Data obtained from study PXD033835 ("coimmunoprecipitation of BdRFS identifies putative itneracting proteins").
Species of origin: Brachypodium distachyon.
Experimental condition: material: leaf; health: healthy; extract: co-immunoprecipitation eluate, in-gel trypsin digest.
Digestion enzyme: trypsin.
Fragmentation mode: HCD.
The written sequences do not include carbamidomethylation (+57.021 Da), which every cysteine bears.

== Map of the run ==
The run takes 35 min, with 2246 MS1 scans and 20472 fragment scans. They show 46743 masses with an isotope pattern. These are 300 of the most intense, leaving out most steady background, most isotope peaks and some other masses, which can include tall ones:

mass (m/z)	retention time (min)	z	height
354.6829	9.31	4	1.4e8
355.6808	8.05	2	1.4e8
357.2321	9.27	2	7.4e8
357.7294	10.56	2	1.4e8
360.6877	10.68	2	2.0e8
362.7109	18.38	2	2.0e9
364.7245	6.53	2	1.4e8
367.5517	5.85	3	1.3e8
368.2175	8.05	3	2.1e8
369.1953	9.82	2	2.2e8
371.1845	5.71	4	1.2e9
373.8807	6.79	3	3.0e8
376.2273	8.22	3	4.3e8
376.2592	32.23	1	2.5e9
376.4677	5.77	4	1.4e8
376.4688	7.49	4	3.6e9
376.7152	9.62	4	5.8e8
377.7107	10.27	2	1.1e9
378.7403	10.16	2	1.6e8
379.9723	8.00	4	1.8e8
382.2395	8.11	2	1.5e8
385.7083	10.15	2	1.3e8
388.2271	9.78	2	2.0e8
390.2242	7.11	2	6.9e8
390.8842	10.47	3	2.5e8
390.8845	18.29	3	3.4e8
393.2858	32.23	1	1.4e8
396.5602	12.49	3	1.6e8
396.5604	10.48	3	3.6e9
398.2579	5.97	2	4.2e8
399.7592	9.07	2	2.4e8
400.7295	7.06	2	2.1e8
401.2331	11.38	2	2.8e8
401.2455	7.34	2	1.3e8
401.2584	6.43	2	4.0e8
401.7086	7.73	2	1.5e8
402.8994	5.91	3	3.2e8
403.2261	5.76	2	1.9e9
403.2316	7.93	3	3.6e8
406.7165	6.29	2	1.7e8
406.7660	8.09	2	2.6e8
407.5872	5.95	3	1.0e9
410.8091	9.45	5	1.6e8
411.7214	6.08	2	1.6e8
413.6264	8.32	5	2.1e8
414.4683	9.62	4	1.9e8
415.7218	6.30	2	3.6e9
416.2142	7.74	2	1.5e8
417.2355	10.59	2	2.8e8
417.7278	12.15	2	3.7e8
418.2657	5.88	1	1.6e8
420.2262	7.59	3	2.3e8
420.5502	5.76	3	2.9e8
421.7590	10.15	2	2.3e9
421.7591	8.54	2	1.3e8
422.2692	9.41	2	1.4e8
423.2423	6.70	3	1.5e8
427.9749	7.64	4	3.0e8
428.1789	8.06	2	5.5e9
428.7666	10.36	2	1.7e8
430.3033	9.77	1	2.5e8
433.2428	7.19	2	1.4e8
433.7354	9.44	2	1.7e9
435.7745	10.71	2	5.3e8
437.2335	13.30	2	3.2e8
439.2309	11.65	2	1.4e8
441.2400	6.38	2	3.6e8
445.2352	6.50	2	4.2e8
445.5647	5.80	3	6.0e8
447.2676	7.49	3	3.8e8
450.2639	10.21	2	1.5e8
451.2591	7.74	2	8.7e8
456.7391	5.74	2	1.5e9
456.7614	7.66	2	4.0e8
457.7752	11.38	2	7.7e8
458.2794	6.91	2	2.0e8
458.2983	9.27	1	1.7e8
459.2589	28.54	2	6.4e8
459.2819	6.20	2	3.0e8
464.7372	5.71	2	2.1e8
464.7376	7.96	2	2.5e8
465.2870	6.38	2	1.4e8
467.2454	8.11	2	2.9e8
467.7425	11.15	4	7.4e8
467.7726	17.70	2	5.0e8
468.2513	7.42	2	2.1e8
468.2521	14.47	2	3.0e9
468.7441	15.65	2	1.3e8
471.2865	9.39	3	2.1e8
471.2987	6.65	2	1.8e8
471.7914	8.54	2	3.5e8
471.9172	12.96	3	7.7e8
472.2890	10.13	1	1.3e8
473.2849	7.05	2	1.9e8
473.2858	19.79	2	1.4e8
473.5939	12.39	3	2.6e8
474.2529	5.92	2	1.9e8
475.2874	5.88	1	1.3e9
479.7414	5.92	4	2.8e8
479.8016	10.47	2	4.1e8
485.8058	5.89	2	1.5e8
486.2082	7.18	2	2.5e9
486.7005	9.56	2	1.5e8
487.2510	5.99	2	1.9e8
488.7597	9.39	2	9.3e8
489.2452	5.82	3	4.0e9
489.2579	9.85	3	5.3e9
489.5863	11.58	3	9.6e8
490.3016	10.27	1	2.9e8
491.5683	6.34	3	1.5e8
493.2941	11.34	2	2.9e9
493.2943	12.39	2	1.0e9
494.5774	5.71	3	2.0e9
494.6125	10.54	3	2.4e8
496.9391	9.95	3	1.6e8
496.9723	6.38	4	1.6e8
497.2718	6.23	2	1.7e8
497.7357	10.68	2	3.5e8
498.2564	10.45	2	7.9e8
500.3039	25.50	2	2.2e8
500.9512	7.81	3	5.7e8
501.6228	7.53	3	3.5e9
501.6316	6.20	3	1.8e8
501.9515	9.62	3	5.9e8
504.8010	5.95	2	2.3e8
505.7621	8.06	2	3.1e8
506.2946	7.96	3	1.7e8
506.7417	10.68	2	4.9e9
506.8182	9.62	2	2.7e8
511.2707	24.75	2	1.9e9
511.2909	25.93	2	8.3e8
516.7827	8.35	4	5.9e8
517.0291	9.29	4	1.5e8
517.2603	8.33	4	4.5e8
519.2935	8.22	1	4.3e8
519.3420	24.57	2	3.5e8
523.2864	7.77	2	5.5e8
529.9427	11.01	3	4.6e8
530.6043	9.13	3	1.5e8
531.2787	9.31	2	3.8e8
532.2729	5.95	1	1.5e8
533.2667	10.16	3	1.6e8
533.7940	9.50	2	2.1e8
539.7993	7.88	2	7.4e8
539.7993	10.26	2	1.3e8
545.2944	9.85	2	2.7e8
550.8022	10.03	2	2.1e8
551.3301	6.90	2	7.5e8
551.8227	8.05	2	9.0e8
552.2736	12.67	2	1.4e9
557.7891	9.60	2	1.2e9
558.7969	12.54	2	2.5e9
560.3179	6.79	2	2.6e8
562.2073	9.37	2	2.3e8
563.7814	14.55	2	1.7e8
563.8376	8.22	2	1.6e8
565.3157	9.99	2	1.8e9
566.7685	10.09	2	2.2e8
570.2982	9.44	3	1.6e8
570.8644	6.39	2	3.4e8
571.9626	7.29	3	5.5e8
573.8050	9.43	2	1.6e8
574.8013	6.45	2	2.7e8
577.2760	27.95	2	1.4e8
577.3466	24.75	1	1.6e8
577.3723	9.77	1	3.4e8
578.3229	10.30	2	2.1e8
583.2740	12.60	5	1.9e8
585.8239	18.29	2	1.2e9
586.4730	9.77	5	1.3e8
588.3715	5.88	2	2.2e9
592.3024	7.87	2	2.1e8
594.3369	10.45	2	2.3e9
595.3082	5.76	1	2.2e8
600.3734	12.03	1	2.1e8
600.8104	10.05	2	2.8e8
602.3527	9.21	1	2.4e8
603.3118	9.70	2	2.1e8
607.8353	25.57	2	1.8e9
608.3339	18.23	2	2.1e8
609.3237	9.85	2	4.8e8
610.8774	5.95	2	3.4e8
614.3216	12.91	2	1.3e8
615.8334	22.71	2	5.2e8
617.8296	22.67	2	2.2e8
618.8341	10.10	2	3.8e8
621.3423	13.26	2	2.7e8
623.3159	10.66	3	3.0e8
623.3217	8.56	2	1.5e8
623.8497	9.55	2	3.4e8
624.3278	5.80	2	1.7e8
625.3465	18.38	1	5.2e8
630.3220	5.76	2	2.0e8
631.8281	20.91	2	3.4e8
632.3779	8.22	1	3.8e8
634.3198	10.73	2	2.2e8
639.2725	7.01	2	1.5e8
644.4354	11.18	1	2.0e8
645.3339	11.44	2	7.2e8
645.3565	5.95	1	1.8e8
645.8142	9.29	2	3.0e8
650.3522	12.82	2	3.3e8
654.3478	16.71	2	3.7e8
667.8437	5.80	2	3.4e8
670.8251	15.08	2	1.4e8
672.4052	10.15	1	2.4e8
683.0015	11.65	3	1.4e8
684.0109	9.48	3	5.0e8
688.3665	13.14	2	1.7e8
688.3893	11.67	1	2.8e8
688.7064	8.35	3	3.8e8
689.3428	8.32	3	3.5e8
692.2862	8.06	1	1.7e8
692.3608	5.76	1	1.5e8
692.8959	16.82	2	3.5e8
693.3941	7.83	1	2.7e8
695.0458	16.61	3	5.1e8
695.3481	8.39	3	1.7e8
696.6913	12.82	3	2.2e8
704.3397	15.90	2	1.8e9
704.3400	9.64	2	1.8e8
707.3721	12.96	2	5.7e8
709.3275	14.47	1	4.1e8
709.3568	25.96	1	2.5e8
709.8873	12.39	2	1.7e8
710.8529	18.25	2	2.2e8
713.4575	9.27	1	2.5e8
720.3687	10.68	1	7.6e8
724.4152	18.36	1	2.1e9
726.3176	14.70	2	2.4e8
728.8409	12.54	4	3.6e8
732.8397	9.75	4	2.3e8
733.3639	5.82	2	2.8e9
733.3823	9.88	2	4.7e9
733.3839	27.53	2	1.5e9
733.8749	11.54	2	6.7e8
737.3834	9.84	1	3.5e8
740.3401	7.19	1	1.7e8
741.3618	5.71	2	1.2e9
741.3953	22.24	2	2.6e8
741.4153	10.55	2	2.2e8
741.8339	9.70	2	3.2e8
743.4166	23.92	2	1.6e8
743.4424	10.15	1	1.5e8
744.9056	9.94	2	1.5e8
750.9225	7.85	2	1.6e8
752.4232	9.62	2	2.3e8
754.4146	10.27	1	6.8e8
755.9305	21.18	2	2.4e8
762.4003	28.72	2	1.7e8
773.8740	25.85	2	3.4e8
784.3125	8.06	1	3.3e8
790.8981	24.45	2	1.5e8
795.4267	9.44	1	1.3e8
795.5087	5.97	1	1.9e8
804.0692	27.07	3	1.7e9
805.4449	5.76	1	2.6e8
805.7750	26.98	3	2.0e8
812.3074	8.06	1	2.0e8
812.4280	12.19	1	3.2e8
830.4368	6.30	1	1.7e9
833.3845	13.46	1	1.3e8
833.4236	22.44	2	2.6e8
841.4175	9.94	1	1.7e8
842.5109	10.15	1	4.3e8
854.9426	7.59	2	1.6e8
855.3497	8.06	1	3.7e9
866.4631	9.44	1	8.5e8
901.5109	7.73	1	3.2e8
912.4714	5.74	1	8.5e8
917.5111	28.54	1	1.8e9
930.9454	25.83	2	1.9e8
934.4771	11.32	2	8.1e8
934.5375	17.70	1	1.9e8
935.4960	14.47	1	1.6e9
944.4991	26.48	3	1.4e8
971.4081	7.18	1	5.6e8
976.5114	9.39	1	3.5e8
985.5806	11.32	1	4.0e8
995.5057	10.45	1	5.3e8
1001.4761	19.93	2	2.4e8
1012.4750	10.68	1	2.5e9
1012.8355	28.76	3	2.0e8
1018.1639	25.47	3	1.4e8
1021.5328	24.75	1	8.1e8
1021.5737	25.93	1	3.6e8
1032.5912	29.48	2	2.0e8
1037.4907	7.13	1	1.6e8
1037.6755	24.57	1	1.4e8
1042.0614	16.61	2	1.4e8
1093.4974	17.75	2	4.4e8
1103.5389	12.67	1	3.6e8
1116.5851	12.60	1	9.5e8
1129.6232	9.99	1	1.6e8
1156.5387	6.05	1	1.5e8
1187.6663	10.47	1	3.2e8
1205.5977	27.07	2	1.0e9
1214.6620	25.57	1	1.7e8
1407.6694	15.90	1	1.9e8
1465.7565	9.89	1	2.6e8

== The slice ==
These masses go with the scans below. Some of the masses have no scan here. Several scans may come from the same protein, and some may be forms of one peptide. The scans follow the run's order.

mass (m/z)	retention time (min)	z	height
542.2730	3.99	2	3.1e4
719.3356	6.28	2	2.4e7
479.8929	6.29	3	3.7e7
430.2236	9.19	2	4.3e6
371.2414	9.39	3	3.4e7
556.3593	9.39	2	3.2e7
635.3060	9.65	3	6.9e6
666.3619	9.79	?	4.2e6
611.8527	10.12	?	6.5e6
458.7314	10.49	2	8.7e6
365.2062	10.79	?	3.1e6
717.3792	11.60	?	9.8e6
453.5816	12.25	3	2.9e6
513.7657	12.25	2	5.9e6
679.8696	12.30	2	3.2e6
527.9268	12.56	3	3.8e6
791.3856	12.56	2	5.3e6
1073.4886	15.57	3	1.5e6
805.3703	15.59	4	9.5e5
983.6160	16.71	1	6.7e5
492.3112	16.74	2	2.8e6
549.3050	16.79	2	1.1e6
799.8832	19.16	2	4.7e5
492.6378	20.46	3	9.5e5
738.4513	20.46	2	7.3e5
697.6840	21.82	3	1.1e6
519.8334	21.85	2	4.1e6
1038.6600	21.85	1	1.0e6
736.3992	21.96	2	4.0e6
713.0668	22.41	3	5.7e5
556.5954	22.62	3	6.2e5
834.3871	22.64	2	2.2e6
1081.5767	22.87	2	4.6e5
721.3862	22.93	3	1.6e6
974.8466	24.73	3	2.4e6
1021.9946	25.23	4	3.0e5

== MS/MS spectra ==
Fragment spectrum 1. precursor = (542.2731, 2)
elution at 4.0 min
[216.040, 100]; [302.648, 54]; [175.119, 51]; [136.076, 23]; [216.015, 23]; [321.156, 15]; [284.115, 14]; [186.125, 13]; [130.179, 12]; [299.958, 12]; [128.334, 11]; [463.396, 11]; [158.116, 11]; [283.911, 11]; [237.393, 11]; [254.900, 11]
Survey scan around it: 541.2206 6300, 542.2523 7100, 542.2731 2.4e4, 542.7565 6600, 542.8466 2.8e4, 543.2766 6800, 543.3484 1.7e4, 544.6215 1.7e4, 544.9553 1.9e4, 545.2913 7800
Candidate: no peptide assigned

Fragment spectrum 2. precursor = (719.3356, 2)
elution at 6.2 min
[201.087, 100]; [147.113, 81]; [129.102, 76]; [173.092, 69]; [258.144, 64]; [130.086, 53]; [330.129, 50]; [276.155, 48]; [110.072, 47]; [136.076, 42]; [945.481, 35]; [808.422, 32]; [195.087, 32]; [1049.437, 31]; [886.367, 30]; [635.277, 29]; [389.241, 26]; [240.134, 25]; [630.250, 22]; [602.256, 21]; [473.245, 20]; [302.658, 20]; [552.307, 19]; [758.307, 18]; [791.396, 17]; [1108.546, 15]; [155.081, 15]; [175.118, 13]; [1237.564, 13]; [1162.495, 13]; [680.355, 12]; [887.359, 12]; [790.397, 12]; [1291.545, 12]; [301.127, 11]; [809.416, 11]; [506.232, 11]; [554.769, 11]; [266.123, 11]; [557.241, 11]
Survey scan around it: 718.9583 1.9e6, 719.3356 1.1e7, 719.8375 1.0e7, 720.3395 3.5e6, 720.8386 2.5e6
Candidate: AEEYHQQYLEK
ID confidence: 0.99
Lower-ranked matches: none in contention
Source protein: peptide-methionine (S)-S-oxide reductase (LOC100824310, A0A0Q3HWK4)
What each peak is:
147.113 → y1
276.155 → y2
389.241 → y3
552.307 → y4
680.355 → y5
808.422 → y6
945.481 → y7
473.245 → y7++
1108.546 → y8
554.769 → y8++
1237.564 → y9
201.087 → b2
330.129 → b3
630.250 → b5
758.307 → b6
886.367 → b7
1049.437 → b8
1162.495 → b9
1291.545 → b10
129.102 → y1-H2O
130.086 → y1-NH3
258.144 → y2-H2O
790.397 → y6-H2O
791.396 → y6-NH3
173.092 → a2
602.256 → a5
266.123 → int(HQ)
301.127 → int(YH)
110.072 → imm(H)
136.076 → imm(Y)

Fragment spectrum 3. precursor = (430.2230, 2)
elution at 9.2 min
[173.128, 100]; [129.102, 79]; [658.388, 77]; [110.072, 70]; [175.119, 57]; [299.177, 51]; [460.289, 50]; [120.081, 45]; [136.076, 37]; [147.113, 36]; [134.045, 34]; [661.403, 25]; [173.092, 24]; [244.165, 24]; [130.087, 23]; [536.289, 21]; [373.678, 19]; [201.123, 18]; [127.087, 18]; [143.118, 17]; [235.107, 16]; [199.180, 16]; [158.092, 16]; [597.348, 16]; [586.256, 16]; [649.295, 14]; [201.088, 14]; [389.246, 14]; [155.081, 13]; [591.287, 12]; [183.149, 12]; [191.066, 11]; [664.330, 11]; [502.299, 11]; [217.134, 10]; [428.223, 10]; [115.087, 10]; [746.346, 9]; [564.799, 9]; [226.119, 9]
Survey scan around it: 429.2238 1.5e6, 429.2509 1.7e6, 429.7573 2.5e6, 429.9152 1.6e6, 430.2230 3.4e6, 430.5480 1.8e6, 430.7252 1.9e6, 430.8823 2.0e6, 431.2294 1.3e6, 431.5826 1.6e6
Candidate: LPDLNCK
ID confidence: 0.65
Lower-ranked matches: something unlisted 0.35
Source protein: Large ribosomal subunit protein uL11c (LOC100841775, I1HAD5), if the peptide is right
What each peak is:
147.113 → y1
649.295 → y5
746.346 → y6
373.678 → y6++
129.102 → y1-H2O
130.087 → y1-NH3
183.149 → a2

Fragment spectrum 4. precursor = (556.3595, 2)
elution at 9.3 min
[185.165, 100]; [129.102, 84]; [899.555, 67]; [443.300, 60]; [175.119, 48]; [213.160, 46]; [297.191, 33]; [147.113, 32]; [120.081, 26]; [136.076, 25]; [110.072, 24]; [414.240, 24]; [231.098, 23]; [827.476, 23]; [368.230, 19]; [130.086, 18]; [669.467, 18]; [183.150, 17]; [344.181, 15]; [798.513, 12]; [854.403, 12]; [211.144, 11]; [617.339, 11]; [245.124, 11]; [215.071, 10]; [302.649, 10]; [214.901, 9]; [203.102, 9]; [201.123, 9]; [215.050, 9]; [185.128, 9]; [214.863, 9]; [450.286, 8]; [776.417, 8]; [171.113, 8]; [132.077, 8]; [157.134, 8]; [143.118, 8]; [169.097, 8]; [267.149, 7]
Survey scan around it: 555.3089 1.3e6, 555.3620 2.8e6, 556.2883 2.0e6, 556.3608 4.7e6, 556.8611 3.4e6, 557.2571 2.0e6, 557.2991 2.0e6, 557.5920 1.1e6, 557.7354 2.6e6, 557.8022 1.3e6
Candidate: IVTEILPAKK
ID confidence: 0.85
Lower-ranked matches: IVTELLPAKK 0.15
The I/L forms fit the peaks equally well.
Source protein: peptide-methionine (S)-S-oxide reductase (LOC100824310, A0A0Q3HWK4)
What each peak is, assuming the first:
147.113 → y1
443.300 → y4
669.467 → y6
798.513 → y7
899.555 → y8
450.286 → y8++
213.160 → b2
129.102 → y1-H2O
130.086 → y1-NH3
185.165 → a2
169.097 → int(PA)
183.150 → int(LP-CO)
201.123 → int(VT)
203.102 → int(TE-CO)
211.144 → int(LP)
231.098 → int(TE)
297.191 → int(PAK)
344.181 → int(TEI)

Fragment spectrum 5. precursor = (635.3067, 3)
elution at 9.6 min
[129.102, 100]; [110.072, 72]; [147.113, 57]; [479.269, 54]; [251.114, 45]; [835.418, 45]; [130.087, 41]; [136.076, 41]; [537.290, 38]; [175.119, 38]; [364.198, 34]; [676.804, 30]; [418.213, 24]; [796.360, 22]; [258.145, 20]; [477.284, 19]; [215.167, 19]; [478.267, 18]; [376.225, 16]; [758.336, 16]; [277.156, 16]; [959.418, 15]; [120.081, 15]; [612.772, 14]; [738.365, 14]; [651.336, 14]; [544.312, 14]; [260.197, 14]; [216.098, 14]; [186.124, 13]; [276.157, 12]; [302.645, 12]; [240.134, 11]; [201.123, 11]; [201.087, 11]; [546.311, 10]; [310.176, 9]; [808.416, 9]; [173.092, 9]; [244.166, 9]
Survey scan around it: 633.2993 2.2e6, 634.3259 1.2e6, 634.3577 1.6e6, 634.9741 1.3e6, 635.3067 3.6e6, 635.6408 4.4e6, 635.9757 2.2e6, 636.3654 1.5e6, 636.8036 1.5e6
Compared with scan 2, the neutral mass is about 466.24 Da heavier. Recurring here: scan 2's y1, y2 and y6. Moved by the same mass: that scan's b3 to 796.360 (b6 here).
Candidate: FYRAEEYHQQYLEK
ID confidence: 0.99
Lower-ranked matches: none in contention
Source protein: peptide-methionine (S)-S-oxide reductase (LOC100824310, A0A0Q3HWK4)
What each peak is:
147.113 → y1
276.157 → y2
808.416 → y6
796.360 → b6
959.418 → b7
612.772 → b9++
676.804 → b10++
758.336 → b11++
129.102 → y1-H2O
130.087 → y1-NH3
258.145 → y2-H2O
110.072 → imm(H)
120.081 → imm(F)
136.076 → imm(Y)

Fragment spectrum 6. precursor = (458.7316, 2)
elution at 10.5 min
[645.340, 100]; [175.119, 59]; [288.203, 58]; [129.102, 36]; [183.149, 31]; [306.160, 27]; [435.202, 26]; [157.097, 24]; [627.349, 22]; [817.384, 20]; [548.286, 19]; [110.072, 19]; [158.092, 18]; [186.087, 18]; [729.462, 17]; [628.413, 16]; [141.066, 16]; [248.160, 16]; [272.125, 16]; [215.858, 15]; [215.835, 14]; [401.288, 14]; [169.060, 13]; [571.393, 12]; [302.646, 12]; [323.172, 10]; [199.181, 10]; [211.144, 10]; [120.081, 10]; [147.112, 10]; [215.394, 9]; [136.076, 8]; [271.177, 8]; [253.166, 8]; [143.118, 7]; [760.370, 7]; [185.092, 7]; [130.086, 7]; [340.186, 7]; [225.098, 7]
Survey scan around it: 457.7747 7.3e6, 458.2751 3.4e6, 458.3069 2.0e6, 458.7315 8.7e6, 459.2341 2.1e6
Candidate: VGDPIEMR
ID confidence: 0.99
Lower-ranked matches: none in contention
Source protein: Uncharacterized protein (LOC104582731, I1HL79)
What each peak is:
175.119 → y1
306.160 → y2
435.202 → y3
548.286 → y4
645.340 → y5
323.172 → y5++
760.370 → y6
817.384 → y7
157.097 → b2
272.125 → b3
158.092 → y1-NH3
129.102 → a2
183.149 → int(PI-CO)
211.144 → int(PI)
340.186 → int(PIE)

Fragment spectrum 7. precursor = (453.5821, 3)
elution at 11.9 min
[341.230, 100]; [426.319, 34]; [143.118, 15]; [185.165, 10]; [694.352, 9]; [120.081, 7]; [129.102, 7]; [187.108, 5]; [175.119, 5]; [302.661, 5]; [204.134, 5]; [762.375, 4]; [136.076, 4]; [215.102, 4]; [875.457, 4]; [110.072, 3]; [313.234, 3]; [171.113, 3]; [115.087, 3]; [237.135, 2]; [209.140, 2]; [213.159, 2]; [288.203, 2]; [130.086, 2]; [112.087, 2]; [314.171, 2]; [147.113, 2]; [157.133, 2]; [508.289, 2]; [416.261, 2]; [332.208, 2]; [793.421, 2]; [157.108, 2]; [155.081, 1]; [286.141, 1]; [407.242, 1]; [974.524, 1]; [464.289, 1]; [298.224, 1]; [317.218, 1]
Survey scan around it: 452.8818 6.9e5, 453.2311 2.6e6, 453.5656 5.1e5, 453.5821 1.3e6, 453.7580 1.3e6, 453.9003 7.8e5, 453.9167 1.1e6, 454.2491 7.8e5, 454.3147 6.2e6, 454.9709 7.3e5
Candidate: GIDVVLNEESKR
ID confidence: 0.90
Lower-ranked matches: none in contention
Source protein: Uncharacterized protein (LOC104582731, I1HL79)
What each peak is:
175.119 → y1
762.375 → y6
875.457 → y7
974.524 → y8
171.113 → b2
286.141 → b3
157.108 → y1-H2O
143.118 → a2
112.087 → imm(R-NH3)

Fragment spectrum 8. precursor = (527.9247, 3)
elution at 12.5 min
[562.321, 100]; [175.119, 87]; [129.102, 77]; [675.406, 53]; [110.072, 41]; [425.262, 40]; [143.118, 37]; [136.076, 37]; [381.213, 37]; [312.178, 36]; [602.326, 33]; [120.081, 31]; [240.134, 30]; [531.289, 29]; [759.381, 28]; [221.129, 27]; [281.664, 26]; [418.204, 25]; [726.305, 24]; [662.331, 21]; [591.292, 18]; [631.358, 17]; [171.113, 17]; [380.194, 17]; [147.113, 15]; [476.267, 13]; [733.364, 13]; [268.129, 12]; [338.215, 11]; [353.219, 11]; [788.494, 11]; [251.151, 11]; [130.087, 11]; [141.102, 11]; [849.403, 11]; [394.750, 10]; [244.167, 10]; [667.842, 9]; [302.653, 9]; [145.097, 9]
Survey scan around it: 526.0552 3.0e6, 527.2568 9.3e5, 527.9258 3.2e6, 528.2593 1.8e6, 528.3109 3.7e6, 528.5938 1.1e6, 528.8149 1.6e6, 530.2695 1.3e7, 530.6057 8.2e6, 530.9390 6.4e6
Candidate: AVEKEYEMALQDR
ID confidence: 0.99
Lower-ranked matches: none in contention
Source protein: Uncharacterized protein (LOC104582731, I1HL79)
What each peak is:
175.119 → y1
418.204 → y3
531.289 → y4
602.326 → y5
733.364 → y6
171.113 → b2
849.403 → b7
143.118 → a2
136.076 → imm(Y)

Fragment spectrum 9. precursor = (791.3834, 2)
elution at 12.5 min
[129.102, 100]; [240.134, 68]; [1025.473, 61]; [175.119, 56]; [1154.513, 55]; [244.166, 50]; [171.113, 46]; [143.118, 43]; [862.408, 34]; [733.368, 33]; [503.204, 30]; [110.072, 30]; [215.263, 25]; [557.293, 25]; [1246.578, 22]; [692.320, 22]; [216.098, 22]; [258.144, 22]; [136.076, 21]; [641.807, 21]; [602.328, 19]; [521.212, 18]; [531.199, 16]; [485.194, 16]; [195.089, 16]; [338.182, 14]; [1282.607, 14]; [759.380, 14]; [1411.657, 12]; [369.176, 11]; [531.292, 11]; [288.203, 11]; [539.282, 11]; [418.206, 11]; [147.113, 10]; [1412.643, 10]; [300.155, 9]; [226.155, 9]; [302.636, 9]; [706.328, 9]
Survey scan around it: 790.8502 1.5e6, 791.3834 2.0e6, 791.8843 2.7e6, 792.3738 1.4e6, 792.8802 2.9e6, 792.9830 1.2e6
The same neutral mass as scan 8, at another charge and at about the same time. Shared peaks include scan 8's b2, y1, y3, y4, y5 and y6.
Candidate: AVEKEYEMALQDR
ID confidence: 0.99
Lower-ranked matches: none in contention
Source protein: Uncharacterized protein (LOC104582731, I1HL79)
What each peak is:
175.119 → y1
418.206 → y3
531.292 → y4
602.328 → y5
733.368 → y6
862.408 → y7
1025.473 → y8
1154.513 → y9
1282.607 → y10
641.807 → y10++
1411.657 → y11
706.328 → y11++
171.113 → b2
300.155 → b3
557.293 → b5
539.282 → b5-H2O
143.118 → a2
240.134 → int(EK-H2O)
258.144 → int(EK)
136.076 → imm(Y)

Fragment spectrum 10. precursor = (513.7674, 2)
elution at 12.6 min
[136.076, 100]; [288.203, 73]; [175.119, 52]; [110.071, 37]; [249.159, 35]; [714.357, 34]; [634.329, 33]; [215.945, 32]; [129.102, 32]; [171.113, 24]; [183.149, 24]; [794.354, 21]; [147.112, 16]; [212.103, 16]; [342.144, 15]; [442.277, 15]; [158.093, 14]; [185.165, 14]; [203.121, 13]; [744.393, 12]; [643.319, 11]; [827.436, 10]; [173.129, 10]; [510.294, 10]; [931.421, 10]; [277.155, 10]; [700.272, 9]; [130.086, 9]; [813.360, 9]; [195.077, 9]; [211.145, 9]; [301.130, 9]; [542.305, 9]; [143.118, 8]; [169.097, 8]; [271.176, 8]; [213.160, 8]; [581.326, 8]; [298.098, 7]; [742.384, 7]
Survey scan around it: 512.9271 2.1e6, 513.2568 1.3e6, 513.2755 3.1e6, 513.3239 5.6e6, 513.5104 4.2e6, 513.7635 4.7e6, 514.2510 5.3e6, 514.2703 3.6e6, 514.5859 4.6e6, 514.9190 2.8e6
Candidate: NPAYASYIK
ID confidence: 0.99
Lower-ranked matches: none in contention
Source protein: Bifunctional inhibitor/plant lipid transfer protein/seed storage helical domain-containing protein (LOC106866324, I1I580)
What each peak is:
147.112 → y1
510.294 → y4
581.326 → y5
744.393 → y6
212.103 → b2
129.102 → y1-H2O
130.086 → y1-NH3
195.077 → b2-NH3
136.076 → imm(Y)

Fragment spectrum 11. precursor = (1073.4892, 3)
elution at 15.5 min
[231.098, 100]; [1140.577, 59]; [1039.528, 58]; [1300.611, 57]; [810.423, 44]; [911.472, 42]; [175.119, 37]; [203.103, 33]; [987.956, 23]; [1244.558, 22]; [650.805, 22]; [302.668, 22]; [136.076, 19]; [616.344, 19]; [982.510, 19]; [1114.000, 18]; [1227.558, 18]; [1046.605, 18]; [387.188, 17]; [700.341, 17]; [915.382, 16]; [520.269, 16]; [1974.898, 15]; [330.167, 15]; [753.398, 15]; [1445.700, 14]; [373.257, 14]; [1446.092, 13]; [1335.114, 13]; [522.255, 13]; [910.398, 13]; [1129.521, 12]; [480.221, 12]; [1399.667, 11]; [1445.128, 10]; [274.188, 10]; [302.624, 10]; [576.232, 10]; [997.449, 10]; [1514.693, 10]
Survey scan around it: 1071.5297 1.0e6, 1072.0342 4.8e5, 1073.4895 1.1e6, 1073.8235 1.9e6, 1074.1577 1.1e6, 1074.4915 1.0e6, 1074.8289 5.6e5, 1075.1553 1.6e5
Candidate: TEVGYSQGAVHDPAYEDVCTGATGHNEVVR
ID confidence: 0.99
Lower-ranked matches: none in contention
Source protein: peptide-methionine (S)-S-oxide reductase (LOC100824310, A0A0Q3HWK4)
What each peak is:
175.119 → y1
274.188 → y2
373.257 → y3
616.344 → y5
753.398 → y6
810.423 → y7
911.472 → y8
982.510 → y9
1039.528 → y10
520.269 → y10++
1140.577 → y11
1300.611 → y12
650.805 → y12++
1399.667 → y13
700.341 → y13++
1514.693 → y14
1974.898 → y18
987.956 → y18++
1114.000 → y20++
1227.558 → y23++
1335.114 → y25++
1445.128 → y27++
231.098 → b2
330.167 → b3
387.188 → b4
1129.521 → b11
1244.558 → b12
910.398 → b17++
203.103 → a2
480.221 → int(HNEV)
576.232 → int(PAYED)
136.076 → imm(Y)

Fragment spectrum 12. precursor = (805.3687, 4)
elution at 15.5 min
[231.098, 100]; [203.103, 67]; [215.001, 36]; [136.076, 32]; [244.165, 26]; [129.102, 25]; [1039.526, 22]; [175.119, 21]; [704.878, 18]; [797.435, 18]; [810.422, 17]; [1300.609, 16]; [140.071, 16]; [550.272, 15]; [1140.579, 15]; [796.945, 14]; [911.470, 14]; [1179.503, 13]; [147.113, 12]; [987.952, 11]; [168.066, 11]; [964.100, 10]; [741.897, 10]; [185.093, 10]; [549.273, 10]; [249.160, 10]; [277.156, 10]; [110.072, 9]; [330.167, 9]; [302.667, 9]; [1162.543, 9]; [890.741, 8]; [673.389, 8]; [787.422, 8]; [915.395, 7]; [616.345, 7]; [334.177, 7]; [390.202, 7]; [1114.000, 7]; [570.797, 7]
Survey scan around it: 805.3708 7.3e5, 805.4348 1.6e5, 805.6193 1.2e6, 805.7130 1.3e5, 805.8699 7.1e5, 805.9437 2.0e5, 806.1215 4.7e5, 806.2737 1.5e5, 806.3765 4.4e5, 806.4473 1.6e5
The same neutral mass as scan 11, at another charge and at about the same time. The peaks in common include that scan's y5, y7, y8, y10, y11, y12, y18++ and y20++.
Candidate: TEVGYSQGAVHDPAYEDVCTGATGHNEVVR
ID confidence: 0.90
Lower-ranked matches: none in contention
Source protein: peptide-methionine (S)-S-oxide reductase (LOC100824310, A0A0Q3HWK4)
What each peak is:
175.119 → y1
616.345 → y5
810.422 → y7
911.470 → y8
1039.526 → y10
1140.579 → y11
570.797 → y11++
1300.609 → y12
987.952 → y18++
1114.000 → y20++
231.098 → b2
330.167 → b3
203.103 → a2
110.072 → imm(H)
136.076 → imm(Y)

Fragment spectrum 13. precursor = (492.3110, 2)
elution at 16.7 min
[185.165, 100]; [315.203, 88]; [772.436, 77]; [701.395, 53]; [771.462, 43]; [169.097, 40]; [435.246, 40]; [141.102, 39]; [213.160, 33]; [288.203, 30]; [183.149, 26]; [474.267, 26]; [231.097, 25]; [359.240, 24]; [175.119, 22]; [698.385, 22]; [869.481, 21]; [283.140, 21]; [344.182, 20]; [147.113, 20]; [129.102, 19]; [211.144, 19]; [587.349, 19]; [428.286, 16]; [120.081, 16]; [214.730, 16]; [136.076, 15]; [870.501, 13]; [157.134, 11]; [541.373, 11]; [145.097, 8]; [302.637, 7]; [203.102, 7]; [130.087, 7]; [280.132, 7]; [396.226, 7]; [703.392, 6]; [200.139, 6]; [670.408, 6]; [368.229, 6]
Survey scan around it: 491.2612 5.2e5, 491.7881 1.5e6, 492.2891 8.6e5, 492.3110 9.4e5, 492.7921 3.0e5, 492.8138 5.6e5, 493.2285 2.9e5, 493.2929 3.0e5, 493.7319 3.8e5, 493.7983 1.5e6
Relative to scan 4, the neutral mass is about 128.10 Da lighter. Shared peaks include scan 4's b2 and y1. Moved by the same mass: scan 4's y4 to 315.203 (y3 here), y6 to 541.373 (y5 here), y7 to 670.408 (y6 here), y8 to 771.462 (y7 here).
Candidate: IVTEILPAK
ID confidence: 0.85
Lower-ranked matches: IVTELLPAK 0.15
The I/L forms fit the peaks equally well.
Source protein: peptide-methionine (S)-S-oxide reductase (LOC100824310, A0A0Q3HWK4)
What each peak is, assuming the first:
147.113 → y1
315.203 → y3
428.286 → y4
541.373 → y5
670.408 → y6
771.462 → y7
213.160 → b2
129.102 → y1-H2O
130.087 → y1-NH3
200.139 → y2-H2O
185.165 → a2
344.182 → int(TEI)
Likely co-fragmented peptide: LPANIDLAR (2+), giving y1 175.119, b2 211.144, y3 359.240, b4 396.226, y4 474.267, y5 587.349, y6 701.395, y7 772.436, y8 869.481

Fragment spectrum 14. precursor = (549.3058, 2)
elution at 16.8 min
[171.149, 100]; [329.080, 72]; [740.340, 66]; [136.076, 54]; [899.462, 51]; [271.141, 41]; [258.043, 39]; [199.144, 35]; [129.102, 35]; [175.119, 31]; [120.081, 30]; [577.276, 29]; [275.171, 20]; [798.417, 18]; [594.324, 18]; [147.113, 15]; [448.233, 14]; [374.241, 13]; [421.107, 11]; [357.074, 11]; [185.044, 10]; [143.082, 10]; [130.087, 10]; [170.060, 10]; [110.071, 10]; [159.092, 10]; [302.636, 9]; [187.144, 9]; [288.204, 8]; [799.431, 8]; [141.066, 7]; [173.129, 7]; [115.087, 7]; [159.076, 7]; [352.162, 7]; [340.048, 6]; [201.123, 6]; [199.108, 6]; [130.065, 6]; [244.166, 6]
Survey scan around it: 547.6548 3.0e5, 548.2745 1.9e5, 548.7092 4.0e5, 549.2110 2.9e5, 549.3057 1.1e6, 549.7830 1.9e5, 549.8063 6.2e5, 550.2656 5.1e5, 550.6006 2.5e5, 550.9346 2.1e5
Candidate: VVTGFGYVGAK
ID confidence: 0.99
Lower-ranked matches: none in contention
Source protein: ATP phosphoribosyltransferase (LOC100821967, I1HA18)
What each peak is:
147.113 → y1
275.171 → y3
374.241 → y4
594.324 → y6
798.417 → y8
899.462 → y9
199.144 → b2
129.102 → y1-H2O
130.087 → y1-NH3
201.123 → y2-NH3
171.149 → a2
141.066 → int(TG-H2O)
159.076 → int(TG)
120.081 → imm(F)
136.076 → imm(Y)

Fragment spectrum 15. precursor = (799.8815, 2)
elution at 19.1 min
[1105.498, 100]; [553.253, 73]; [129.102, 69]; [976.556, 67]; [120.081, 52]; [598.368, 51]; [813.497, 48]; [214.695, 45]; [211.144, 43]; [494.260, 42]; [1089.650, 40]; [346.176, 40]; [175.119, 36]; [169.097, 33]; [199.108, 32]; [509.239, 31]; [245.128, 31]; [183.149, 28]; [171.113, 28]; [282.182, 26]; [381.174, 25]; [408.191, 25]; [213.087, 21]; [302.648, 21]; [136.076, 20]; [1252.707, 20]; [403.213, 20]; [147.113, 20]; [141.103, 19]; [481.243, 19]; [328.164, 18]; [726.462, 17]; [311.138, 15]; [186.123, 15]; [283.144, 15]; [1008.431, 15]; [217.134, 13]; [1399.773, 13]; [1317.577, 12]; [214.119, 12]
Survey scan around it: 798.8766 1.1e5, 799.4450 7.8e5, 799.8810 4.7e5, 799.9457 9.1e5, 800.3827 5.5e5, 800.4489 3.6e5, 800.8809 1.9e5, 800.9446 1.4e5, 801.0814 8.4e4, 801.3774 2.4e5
Candidate: IPAPDPPYTEDMPR
ID confidence: 0.90
Lower-ranked matches: none in contention
Source protein: PRISE-like Rossmann-fold domain-containing protein (LOC100833464, I1GQQ8)
What each peak is:
175.119 → y1
403.213 → y3
1105.498 → y9
553.253 → y9++
1317.577 → y11
211.144 → b2
282.182 → b3
494.260 → b5
183.149 → a2
381.174 → int(PAPD)
136.076 → imm(Y)

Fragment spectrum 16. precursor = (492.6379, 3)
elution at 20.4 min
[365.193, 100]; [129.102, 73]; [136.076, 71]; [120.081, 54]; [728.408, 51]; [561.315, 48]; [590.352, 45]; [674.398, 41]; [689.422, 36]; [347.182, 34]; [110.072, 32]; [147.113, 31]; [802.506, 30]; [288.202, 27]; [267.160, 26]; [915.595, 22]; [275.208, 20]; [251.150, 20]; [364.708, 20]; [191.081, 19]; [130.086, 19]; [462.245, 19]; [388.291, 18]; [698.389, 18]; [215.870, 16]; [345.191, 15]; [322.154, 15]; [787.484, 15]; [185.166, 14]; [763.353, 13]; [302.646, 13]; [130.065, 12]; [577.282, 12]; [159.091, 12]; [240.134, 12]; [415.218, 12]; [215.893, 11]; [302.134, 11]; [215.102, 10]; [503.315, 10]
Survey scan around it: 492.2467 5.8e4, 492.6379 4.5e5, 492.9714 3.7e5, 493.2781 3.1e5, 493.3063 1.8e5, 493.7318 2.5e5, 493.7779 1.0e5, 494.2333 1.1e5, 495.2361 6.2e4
Candidate: HINPVLLVSDIKK
ID confidence: 0.99
Lower-ranked matches: none in contention
Source protein: Uncharacterized protein (LOC104582731, I1HL79)
What each peak is:
147.113 → y1
275.208 → y2
388.291 → y3
503.315 → y4
590.352 → y5
689.422 → y6
802.506 → y7
915.595 → y8
251.150 → b2
365.193 → b3
462.245 → b4
561.315 → b5
674.398 → b6
787.484 → b7
129.102 → y1-H2O
130.086 → y1-NH3
347.182 → b3-H2O
302.134 → int(VSD)
415.218 → int(LVSD)
110.072 → imm(H)

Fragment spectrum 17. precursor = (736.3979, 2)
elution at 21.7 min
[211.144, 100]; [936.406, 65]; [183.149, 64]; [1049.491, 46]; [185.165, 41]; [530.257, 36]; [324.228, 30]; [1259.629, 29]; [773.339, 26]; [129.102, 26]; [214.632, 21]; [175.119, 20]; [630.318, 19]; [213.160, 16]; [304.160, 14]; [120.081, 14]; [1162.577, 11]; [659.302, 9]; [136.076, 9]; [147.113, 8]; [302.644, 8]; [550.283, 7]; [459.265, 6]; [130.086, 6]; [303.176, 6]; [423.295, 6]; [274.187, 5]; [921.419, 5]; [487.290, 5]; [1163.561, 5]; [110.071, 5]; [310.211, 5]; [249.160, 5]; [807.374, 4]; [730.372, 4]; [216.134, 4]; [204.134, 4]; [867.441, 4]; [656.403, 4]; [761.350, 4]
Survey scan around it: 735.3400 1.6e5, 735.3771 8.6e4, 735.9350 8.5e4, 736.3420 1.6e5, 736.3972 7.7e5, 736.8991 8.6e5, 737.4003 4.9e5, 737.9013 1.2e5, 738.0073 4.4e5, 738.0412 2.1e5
Candidate: VIPLIYNEPEER
ID confidence: 0.99
Lower-ranked matches: none in contention
Source protein: folate gamma-glutamyl hydrolase (LOC100828890, A0A2K2D9F9)
What each peak is:
175.119 → y1
304.160 → y2
530.257 → y4
659.302 → y5
773.339 → y6
936.406 → y7
1049.491 → y8
1162.577 → y9
1259.629 → y10
630.318 → y10++
213.160 → b2
310.211 → b3
423.295 → b4
185.165 → a2
183.149 → int(IP-CO)
211.144 → int(IP)
324.228 → int(IPL)
487.290 → int(PLIY)
136.076 → imm(Y)

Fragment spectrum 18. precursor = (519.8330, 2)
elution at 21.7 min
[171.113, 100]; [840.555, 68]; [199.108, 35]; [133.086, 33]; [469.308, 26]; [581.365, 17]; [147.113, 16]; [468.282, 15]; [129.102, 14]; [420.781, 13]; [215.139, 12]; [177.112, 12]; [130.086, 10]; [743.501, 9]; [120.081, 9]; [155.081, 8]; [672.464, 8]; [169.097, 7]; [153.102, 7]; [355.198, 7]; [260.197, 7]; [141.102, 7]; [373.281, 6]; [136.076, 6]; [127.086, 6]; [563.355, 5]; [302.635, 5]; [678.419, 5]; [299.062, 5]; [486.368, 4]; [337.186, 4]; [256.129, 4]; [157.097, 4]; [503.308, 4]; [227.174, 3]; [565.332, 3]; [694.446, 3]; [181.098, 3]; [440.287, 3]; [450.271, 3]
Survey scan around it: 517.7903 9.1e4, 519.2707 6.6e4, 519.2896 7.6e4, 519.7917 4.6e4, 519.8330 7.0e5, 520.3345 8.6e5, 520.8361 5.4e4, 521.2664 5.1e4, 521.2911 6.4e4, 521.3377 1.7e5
Candidate: TPPASVLLLK
ID confidence: 0.99
Lower-ranked matches: none in contention
Source protein: Large ribosomal subunit protein uL11c (LOC100841775, I1HAD5)
What each peak is:
147.113 → y1
260.197 → y2
373.281 → y3
486.368 → y4
672.464 → y6
743.501 → y7
840.555 → y8
420.781 → y8++
469.308 → y9++
199.108 → b2
129.102 → y1-H2O
130.086 → y1-NH3
181.098 → b2-H2O
171.113 → a2
141.102 → int(PA-CO)
169.097 → int(PA)
227.174 → int(LL)
256.129 → int(PAS)
355.198 → int(PASV)
468.282 → int(PASVL)
565.332 → int(PPASVL)
581.365 → int(PASVLL)

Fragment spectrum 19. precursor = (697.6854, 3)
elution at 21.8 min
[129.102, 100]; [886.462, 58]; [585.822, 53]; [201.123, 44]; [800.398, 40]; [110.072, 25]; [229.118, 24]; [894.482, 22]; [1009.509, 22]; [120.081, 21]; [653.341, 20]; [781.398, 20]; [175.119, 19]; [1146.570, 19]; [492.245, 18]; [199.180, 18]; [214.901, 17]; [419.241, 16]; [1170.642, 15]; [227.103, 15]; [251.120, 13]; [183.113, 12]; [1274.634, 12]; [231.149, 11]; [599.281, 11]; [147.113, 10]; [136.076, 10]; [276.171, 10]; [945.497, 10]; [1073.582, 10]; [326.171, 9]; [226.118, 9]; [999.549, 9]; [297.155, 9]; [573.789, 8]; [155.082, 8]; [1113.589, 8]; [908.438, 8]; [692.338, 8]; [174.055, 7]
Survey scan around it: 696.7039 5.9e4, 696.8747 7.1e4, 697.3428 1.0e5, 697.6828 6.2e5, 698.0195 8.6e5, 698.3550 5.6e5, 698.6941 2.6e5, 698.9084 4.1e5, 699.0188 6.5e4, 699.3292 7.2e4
Candidate: KFTDPEVQHDIQSFPFR
ID confidence: 0.99
Lower-ranked matches: none in contention
Source protein: Uncharacterized protein (LOC104582731, I1HL79)
What each peak is:
175.119 → y1
419.241 → y3
653.341 → y5
781.398 → y6
894.482 → y7
1009.509 → y8
1146.570 → y9
573.789 → y9++
1274.634 → y10
800.398 → y13++
908.438 → y15++
276.171 → b2
492.245 → b4
599.281 → b10++
326.171 → int(PEV)
110.072 → imm(H)
120.081 → imm(F)

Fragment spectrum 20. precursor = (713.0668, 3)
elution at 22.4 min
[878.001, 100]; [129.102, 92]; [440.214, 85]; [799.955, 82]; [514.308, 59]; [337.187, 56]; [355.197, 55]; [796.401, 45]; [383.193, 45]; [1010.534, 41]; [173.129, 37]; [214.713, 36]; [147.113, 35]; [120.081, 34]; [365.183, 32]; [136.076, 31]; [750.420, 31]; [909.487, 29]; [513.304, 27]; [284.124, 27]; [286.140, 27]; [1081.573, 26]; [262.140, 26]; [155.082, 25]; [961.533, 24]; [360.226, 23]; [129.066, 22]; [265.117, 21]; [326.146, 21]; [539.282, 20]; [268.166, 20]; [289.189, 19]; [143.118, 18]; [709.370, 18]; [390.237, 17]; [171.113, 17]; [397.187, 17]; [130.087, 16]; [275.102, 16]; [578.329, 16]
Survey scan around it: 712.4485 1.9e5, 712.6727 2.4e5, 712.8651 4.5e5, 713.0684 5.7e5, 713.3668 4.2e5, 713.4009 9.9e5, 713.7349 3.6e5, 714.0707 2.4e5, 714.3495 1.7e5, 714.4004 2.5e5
Candidate: (pyro)-QATVGVVNTPRPGLFNLKDK
ID confidence: 0.90
Lower-ranked matches: none in contention
Source protein: ACB domain-containing protein (LOC100830841, I1I1B4)
What each peak is:
147.113 → y1
262.140 → y2
390.237 → y3
750.420 → y13++
799.955 → y14++
878.001 → y16++
284.124 → b3
383.193 → b4
440.214 → b5
539.282 → b6
129.102 → y1-H2O
130.087 → y1-NH3
365.183 → b4-H2O
155.082 → a2
355.197 → a4
143.118 → int(GL-CO)
171.113 → int(GL)
268.166 → int(PGL)
120.081 → imm(F)
Likely co-fragmented peptide: AGAGSATLSMAFAAAK (2+), giving b2 129.066, y3 289.189, y4 360.226, y6 578.329, y7 709.370, y8 796.401, y9 909.487, y10 1010.534, y11 1081.573

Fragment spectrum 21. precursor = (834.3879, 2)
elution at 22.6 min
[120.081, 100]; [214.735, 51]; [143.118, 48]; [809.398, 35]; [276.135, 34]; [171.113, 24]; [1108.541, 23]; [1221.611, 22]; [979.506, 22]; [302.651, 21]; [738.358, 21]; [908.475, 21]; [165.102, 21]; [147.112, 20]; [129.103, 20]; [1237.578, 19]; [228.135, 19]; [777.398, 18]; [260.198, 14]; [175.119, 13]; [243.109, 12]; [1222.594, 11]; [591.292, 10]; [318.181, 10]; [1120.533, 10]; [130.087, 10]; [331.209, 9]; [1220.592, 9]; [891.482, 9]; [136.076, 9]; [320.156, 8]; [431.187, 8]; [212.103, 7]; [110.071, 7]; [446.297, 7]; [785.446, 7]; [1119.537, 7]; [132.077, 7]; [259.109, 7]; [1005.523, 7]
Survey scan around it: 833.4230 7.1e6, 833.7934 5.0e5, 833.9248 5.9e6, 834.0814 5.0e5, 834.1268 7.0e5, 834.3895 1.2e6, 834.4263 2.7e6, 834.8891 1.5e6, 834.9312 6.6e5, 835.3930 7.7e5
Candidate: TSNQEEAVAFMEGVR
ID confidence: 0.99
Lower-ranked matches: none in contention
Source protein: Uncharacterized protein (LOC100822708, I1IVX7)
What each peak is:
175.119 → y1
331.209 → y3
591.292 → y5
738.358 → y6
809.398 → y7
908.475 → y8
979.506 → y9
1108.541 → y10
1237.578 → y11
431.187 → b4
318.181 → int(VAF)
120.081 → imm(F)

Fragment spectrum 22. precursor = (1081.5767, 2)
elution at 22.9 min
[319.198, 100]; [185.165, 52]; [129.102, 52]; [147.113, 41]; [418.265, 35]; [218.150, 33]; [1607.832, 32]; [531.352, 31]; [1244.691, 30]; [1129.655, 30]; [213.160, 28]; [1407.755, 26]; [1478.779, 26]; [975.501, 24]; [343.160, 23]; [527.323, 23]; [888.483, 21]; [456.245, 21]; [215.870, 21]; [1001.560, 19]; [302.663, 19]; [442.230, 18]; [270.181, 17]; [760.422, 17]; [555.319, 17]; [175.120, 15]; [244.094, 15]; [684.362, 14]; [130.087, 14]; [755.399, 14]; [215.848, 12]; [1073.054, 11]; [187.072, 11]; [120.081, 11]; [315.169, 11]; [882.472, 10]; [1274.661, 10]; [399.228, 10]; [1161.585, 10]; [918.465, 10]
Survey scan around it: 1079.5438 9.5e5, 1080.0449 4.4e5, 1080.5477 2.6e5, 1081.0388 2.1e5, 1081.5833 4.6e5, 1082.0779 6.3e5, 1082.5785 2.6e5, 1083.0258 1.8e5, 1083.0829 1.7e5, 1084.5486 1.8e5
Candidate: VIGEGVEAYDKLQNDLVTAK
ID confidence: 0.99
Lower-ranked matches: none in contention
Source protein: Uncharacterized protein (LOC100822708, I1IVX7)
What each peak is:
147.113 → y1
218.150 → y2
319.198 → y3
418.265 → y4
531.352 → y5
760.422 → y7
888.483 → y8
1001.560 → y9
1129.655 → y10
1244.691 → y11
1407.755 → y12
1478.779 → y13
1607.832 → y14
882.472 → y16++
975.501 → y18++
213.160 → b2
270.181 → b3
399.228 → b4
456.245 → b5
555.319 → b6
684.362 → b7
755.399 → b8
918.465 → b9
1161.585 → b11
1274.661 → b12
129.102 → y1-H2O
130.087 → y1-NH3
185.165 → a2
527.323 → a6
1073.054 → precursor-NH3++
187.072 → int(GE)
244.094 → int(GEG)
343.160 → int(NDL)
442.230 → int(NDLV)

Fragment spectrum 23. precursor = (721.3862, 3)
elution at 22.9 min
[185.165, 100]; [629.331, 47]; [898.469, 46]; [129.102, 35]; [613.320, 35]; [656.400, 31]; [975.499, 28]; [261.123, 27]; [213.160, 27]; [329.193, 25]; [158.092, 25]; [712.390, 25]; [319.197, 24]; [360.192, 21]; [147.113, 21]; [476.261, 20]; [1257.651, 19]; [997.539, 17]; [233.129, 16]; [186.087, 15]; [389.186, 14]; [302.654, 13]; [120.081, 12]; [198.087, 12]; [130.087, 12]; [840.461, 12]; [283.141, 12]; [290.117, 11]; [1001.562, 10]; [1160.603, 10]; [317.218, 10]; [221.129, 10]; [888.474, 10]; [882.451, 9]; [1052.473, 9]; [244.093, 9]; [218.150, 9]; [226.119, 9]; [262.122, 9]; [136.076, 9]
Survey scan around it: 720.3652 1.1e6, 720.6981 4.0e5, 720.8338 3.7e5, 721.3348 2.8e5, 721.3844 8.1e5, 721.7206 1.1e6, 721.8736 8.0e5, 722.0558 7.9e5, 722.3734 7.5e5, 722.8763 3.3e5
Same neutral mass as scan 22, in a different charge state and at about the same time. Recurring here: scan 22's b2, y1, y2, y3, y8, y9 and y18++.
Candidate: VIGEGVEAYDKLQNDLVTAK
ID confidence: 0.90
Lower-ranked matches: none in contention
Source protein: Uncharacterized protein (LOC100822708, I1IVX7)
What each peak is:
147.113 → y1
218.150 → y2
319.197 → y3
888.474 → y8
1001.562 → y9
975.499 → y18++
213.160 → b2
129.102 → y1-H2O
130.087 → y1-NH3
185.165 → a2
244.093 → int(GEG)
136.076 → imm(Y)
Likely co-fragmented peptide: NAPYVWVHFPGR (2+), giving b2 186.087, b3 283.141, y3 329.193, y4 476.261, y5 613.320, y6 712.390, y7 898.469, y8 997.539, y9 1160.603, y10 1257.651

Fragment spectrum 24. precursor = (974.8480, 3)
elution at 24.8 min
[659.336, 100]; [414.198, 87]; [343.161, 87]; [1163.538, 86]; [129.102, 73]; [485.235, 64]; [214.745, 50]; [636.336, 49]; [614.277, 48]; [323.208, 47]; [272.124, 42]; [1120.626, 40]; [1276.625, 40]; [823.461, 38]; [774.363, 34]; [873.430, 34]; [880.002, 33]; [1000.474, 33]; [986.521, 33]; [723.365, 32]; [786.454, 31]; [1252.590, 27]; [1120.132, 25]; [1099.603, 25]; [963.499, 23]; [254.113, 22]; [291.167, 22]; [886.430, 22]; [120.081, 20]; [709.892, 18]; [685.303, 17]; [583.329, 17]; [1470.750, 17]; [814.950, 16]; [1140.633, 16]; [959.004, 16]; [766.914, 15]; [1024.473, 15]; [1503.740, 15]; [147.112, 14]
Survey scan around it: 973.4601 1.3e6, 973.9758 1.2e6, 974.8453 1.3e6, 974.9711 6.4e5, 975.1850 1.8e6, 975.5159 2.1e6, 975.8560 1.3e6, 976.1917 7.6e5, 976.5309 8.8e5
Candidate: KSPNRPPADKVLDNLIYNYSPTFSGK with an M+1 precursor
ID confidence: 0.90
Lower-ranked matches: none in contention
Source protein: folate gamma-glutamyl hydrolase (LOC100828890, A0A2K2D9F9)
What each peak is:
147.112 → y1
291.167 → y3
636.336 → y6
723.365 → y7
886.430 → y8
1000.474 → y9
1163.538 → y10
1276.625 → y11
1503.740 → y13
583.329 → b5
963.499 → b9
709.892 → b13++
766.914 → b14++
823.461 → b15++
880.002 → b16++
129.102 → y1-H2O
814.950 → b15-NH3++
343.161 → int(LDN)
120.081 → imm(F)

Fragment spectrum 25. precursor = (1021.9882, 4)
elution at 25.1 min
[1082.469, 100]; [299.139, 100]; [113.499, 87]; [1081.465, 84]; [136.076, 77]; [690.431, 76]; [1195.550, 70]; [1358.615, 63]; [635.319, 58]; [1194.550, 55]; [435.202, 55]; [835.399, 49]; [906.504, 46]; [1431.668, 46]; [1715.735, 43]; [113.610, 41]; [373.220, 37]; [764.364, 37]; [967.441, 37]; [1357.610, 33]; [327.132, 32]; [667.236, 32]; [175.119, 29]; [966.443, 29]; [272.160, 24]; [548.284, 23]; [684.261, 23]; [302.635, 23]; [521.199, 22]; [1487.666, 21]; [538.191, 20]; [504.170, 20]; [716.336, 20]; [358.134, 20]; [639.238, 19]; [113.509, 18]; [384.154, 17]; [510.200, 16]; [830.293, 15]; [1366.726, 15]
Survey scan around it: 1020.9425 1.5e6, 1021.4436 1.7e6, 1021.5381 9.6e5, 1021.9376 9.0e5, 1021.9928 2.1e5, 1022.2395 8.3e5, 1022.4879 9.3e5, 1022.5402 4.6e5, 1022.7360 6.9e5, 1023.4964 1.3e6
Candidate: unknown
Part of the spectrum fits: YYGGNEYIDMAESLCQK (2+), giving b2 327.132, b3 384.154, y3 435.202, y4 548.284, y5 635.319, b6 684.261, y6 764.364, y7 835.399, y8 966.443, y9 1081.465, y10 1194.550, y11 1357.610

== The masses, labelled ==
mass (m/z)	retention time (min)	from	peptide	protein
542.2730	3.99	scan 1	unknown	-
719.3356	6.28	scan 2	AEEYHQQYLEK	peptide-methionine (S)-S-oxide reductase (A0A0Q3HWK4)
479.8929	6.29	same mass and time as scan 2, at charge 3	AEEYHQQYLEK	peptide-methionine (S)-S-oxide reductase (A0A0Q3HWK4)
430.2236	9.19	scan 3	LPDLNCK (uncertain)	Large ribosomal subunit protein uL11c (I1HAD5), if the peptide is right
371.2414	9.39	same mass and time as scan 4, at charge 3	IVTEILPAKK	peptide-methionine (S)-S-oxide reductase (A0A0Q3HWK4)
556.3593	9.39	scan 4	IVTEILPAKK	peptide-methionine (S)-S-oxide reductase (A0A0Q3HWK4)
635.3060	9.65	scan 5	FYRAEEYHQQYLEK	peptide-methionine (S)-S-oxide reductase (A0A0Q3HWK4)
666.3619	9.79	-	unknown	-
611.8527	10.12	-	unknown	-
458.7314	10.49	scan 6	VGDPIEMR	Uncharacterized protein (I1HL79)
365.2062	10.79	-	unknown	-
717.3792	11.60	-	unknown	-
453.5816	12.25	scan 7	GIDVVLNEESKR	Uncharacterized protein (I1HL79)
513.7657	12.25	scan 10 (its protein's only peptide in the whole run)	NPAYASYIK	Bifunctional inhibitor/plant lipid transfer protein/seed storage helical domain-containing protein (I1I580) (rests on one peptide)
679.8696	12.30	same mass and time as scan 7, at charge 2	GIDVVLNEESKR	Uncharacterized protein (I1HL79)
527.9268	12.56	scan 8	AVEKEYEMALQDR	Uncharacterized protein (I1HL79)
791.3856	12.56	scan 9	AVEKEYEMALQDR	Uncharacterized protein (I1HL79)
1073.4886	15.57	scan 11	TEVGYSQGAVHDPAYEDVCTGATGHNEVVR	peptide-methionine (S)-S-oxide reductase (A0A0Q3HWK4)
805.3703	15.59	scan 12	TEVGYSQGAVHDPAYEDVCTGATGHNEVVR	peptide-methionine (S)-S-oxide reductase (A0A0Q3HWK4)
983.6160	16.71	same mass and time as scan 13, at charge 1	IVTEILPAK	peptide-methionine (S)-S-oxide reductase (A0A0Q3HWK4)
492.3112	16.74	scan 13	IVTEILPAK	peptide-methionine (S)-S-oxide reductase (A0A0Q3HWK4)
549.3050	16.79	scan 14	VVTGFGYVGAK	ATP phosphoribosyltransferase (I1HA18)
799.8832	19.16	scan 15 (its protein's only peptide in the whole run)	IPAPDPPYTEDMPR	PRISE-like Rossmann-fold domain-containing protein (I1GQQ8) (rests on one peptide)
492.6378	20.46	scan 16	HINPVLLVSDIKK	Uncharacterized protein (I1HL79)
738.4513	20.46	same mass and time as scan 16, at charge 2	HINPVLLVSDIKK	Uncharacterized protein (I1HL79)
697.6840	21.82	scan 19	KFTDPEVQHDIQSFPFR	Uncharacterized protein (I1HL79)
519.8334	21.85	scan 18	TPPASVLLLK	Large ribosomal subunit protein uL11c (I1HAD5)
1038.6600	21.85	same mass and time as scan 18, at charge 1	TPPASVLLLK	Large ribosomal subunit protein uL11c (I1HAD5)
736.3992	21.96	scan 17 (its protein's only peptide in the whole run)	VIPLIYNEPEER	folate gamma-glutamyl hydrolase (A0A2K2D9F9) (rests on one peptide)
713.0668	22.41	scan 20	(pyro)-QATVGVVNTPRPGLFNLKDK	ACB domain-containing protein (I1I1B4)
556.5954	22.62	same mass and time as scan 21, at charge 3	TSNQEEAVAFMEGVR	Uncharacterized protein (I1IVX7)
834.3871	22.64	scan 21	TSNQEEAVAFMEGVR	Uncharacterized protein (I1IVX7)
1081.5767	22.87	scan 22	VIGEGVEAYDKLQNDLVTAK	Uncharacterized protein (I1IVX7)
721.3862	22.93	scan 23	VIGEGVEAYDKLQNDLVTAK	Uncharacterized protein (I1IVX7)
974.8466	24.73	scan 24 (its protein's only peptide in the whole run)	KSPNRPPADKVLDNLIYNYSPTFSGK with an M+1 precursor	folate gamma-glutamyl hydrolase (A0A2K2D9F9) (rests on one peptide)
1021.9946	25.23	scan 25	unknown	-

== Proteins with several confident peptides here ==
- Scans 2, 4, 5, 11, 12 and 13: 5 peptides of peptide-methionine (S)-S-oxide reductase (LOC100824310, A0A0Q3HWK4). These scans cover residues 117-146 and 213-236 of its 258 residues.
- Scans 6, 7, 8, 9, 16 and 19: 5 peptides of Uncharacterized protein (LOC104582731, I1HL79). These scans cover residues 22-33, 74-90, 590-602, 674-681 and 748-760 of its 836 residues.
- Scans 17 and 24: 2 peptides of folate gamma-glutamyl hydrolase (LOC100828890, A0A2K2D9F9). These scans cover residues 105-116 and 315-340 of its 352 residues.
- Scans 21, 22 and 23: 2 peptides of Uncharacterized protein (LOC100822708, I1IVX7). These scans cover residues 164-183 and 225-239 of its 248 residues.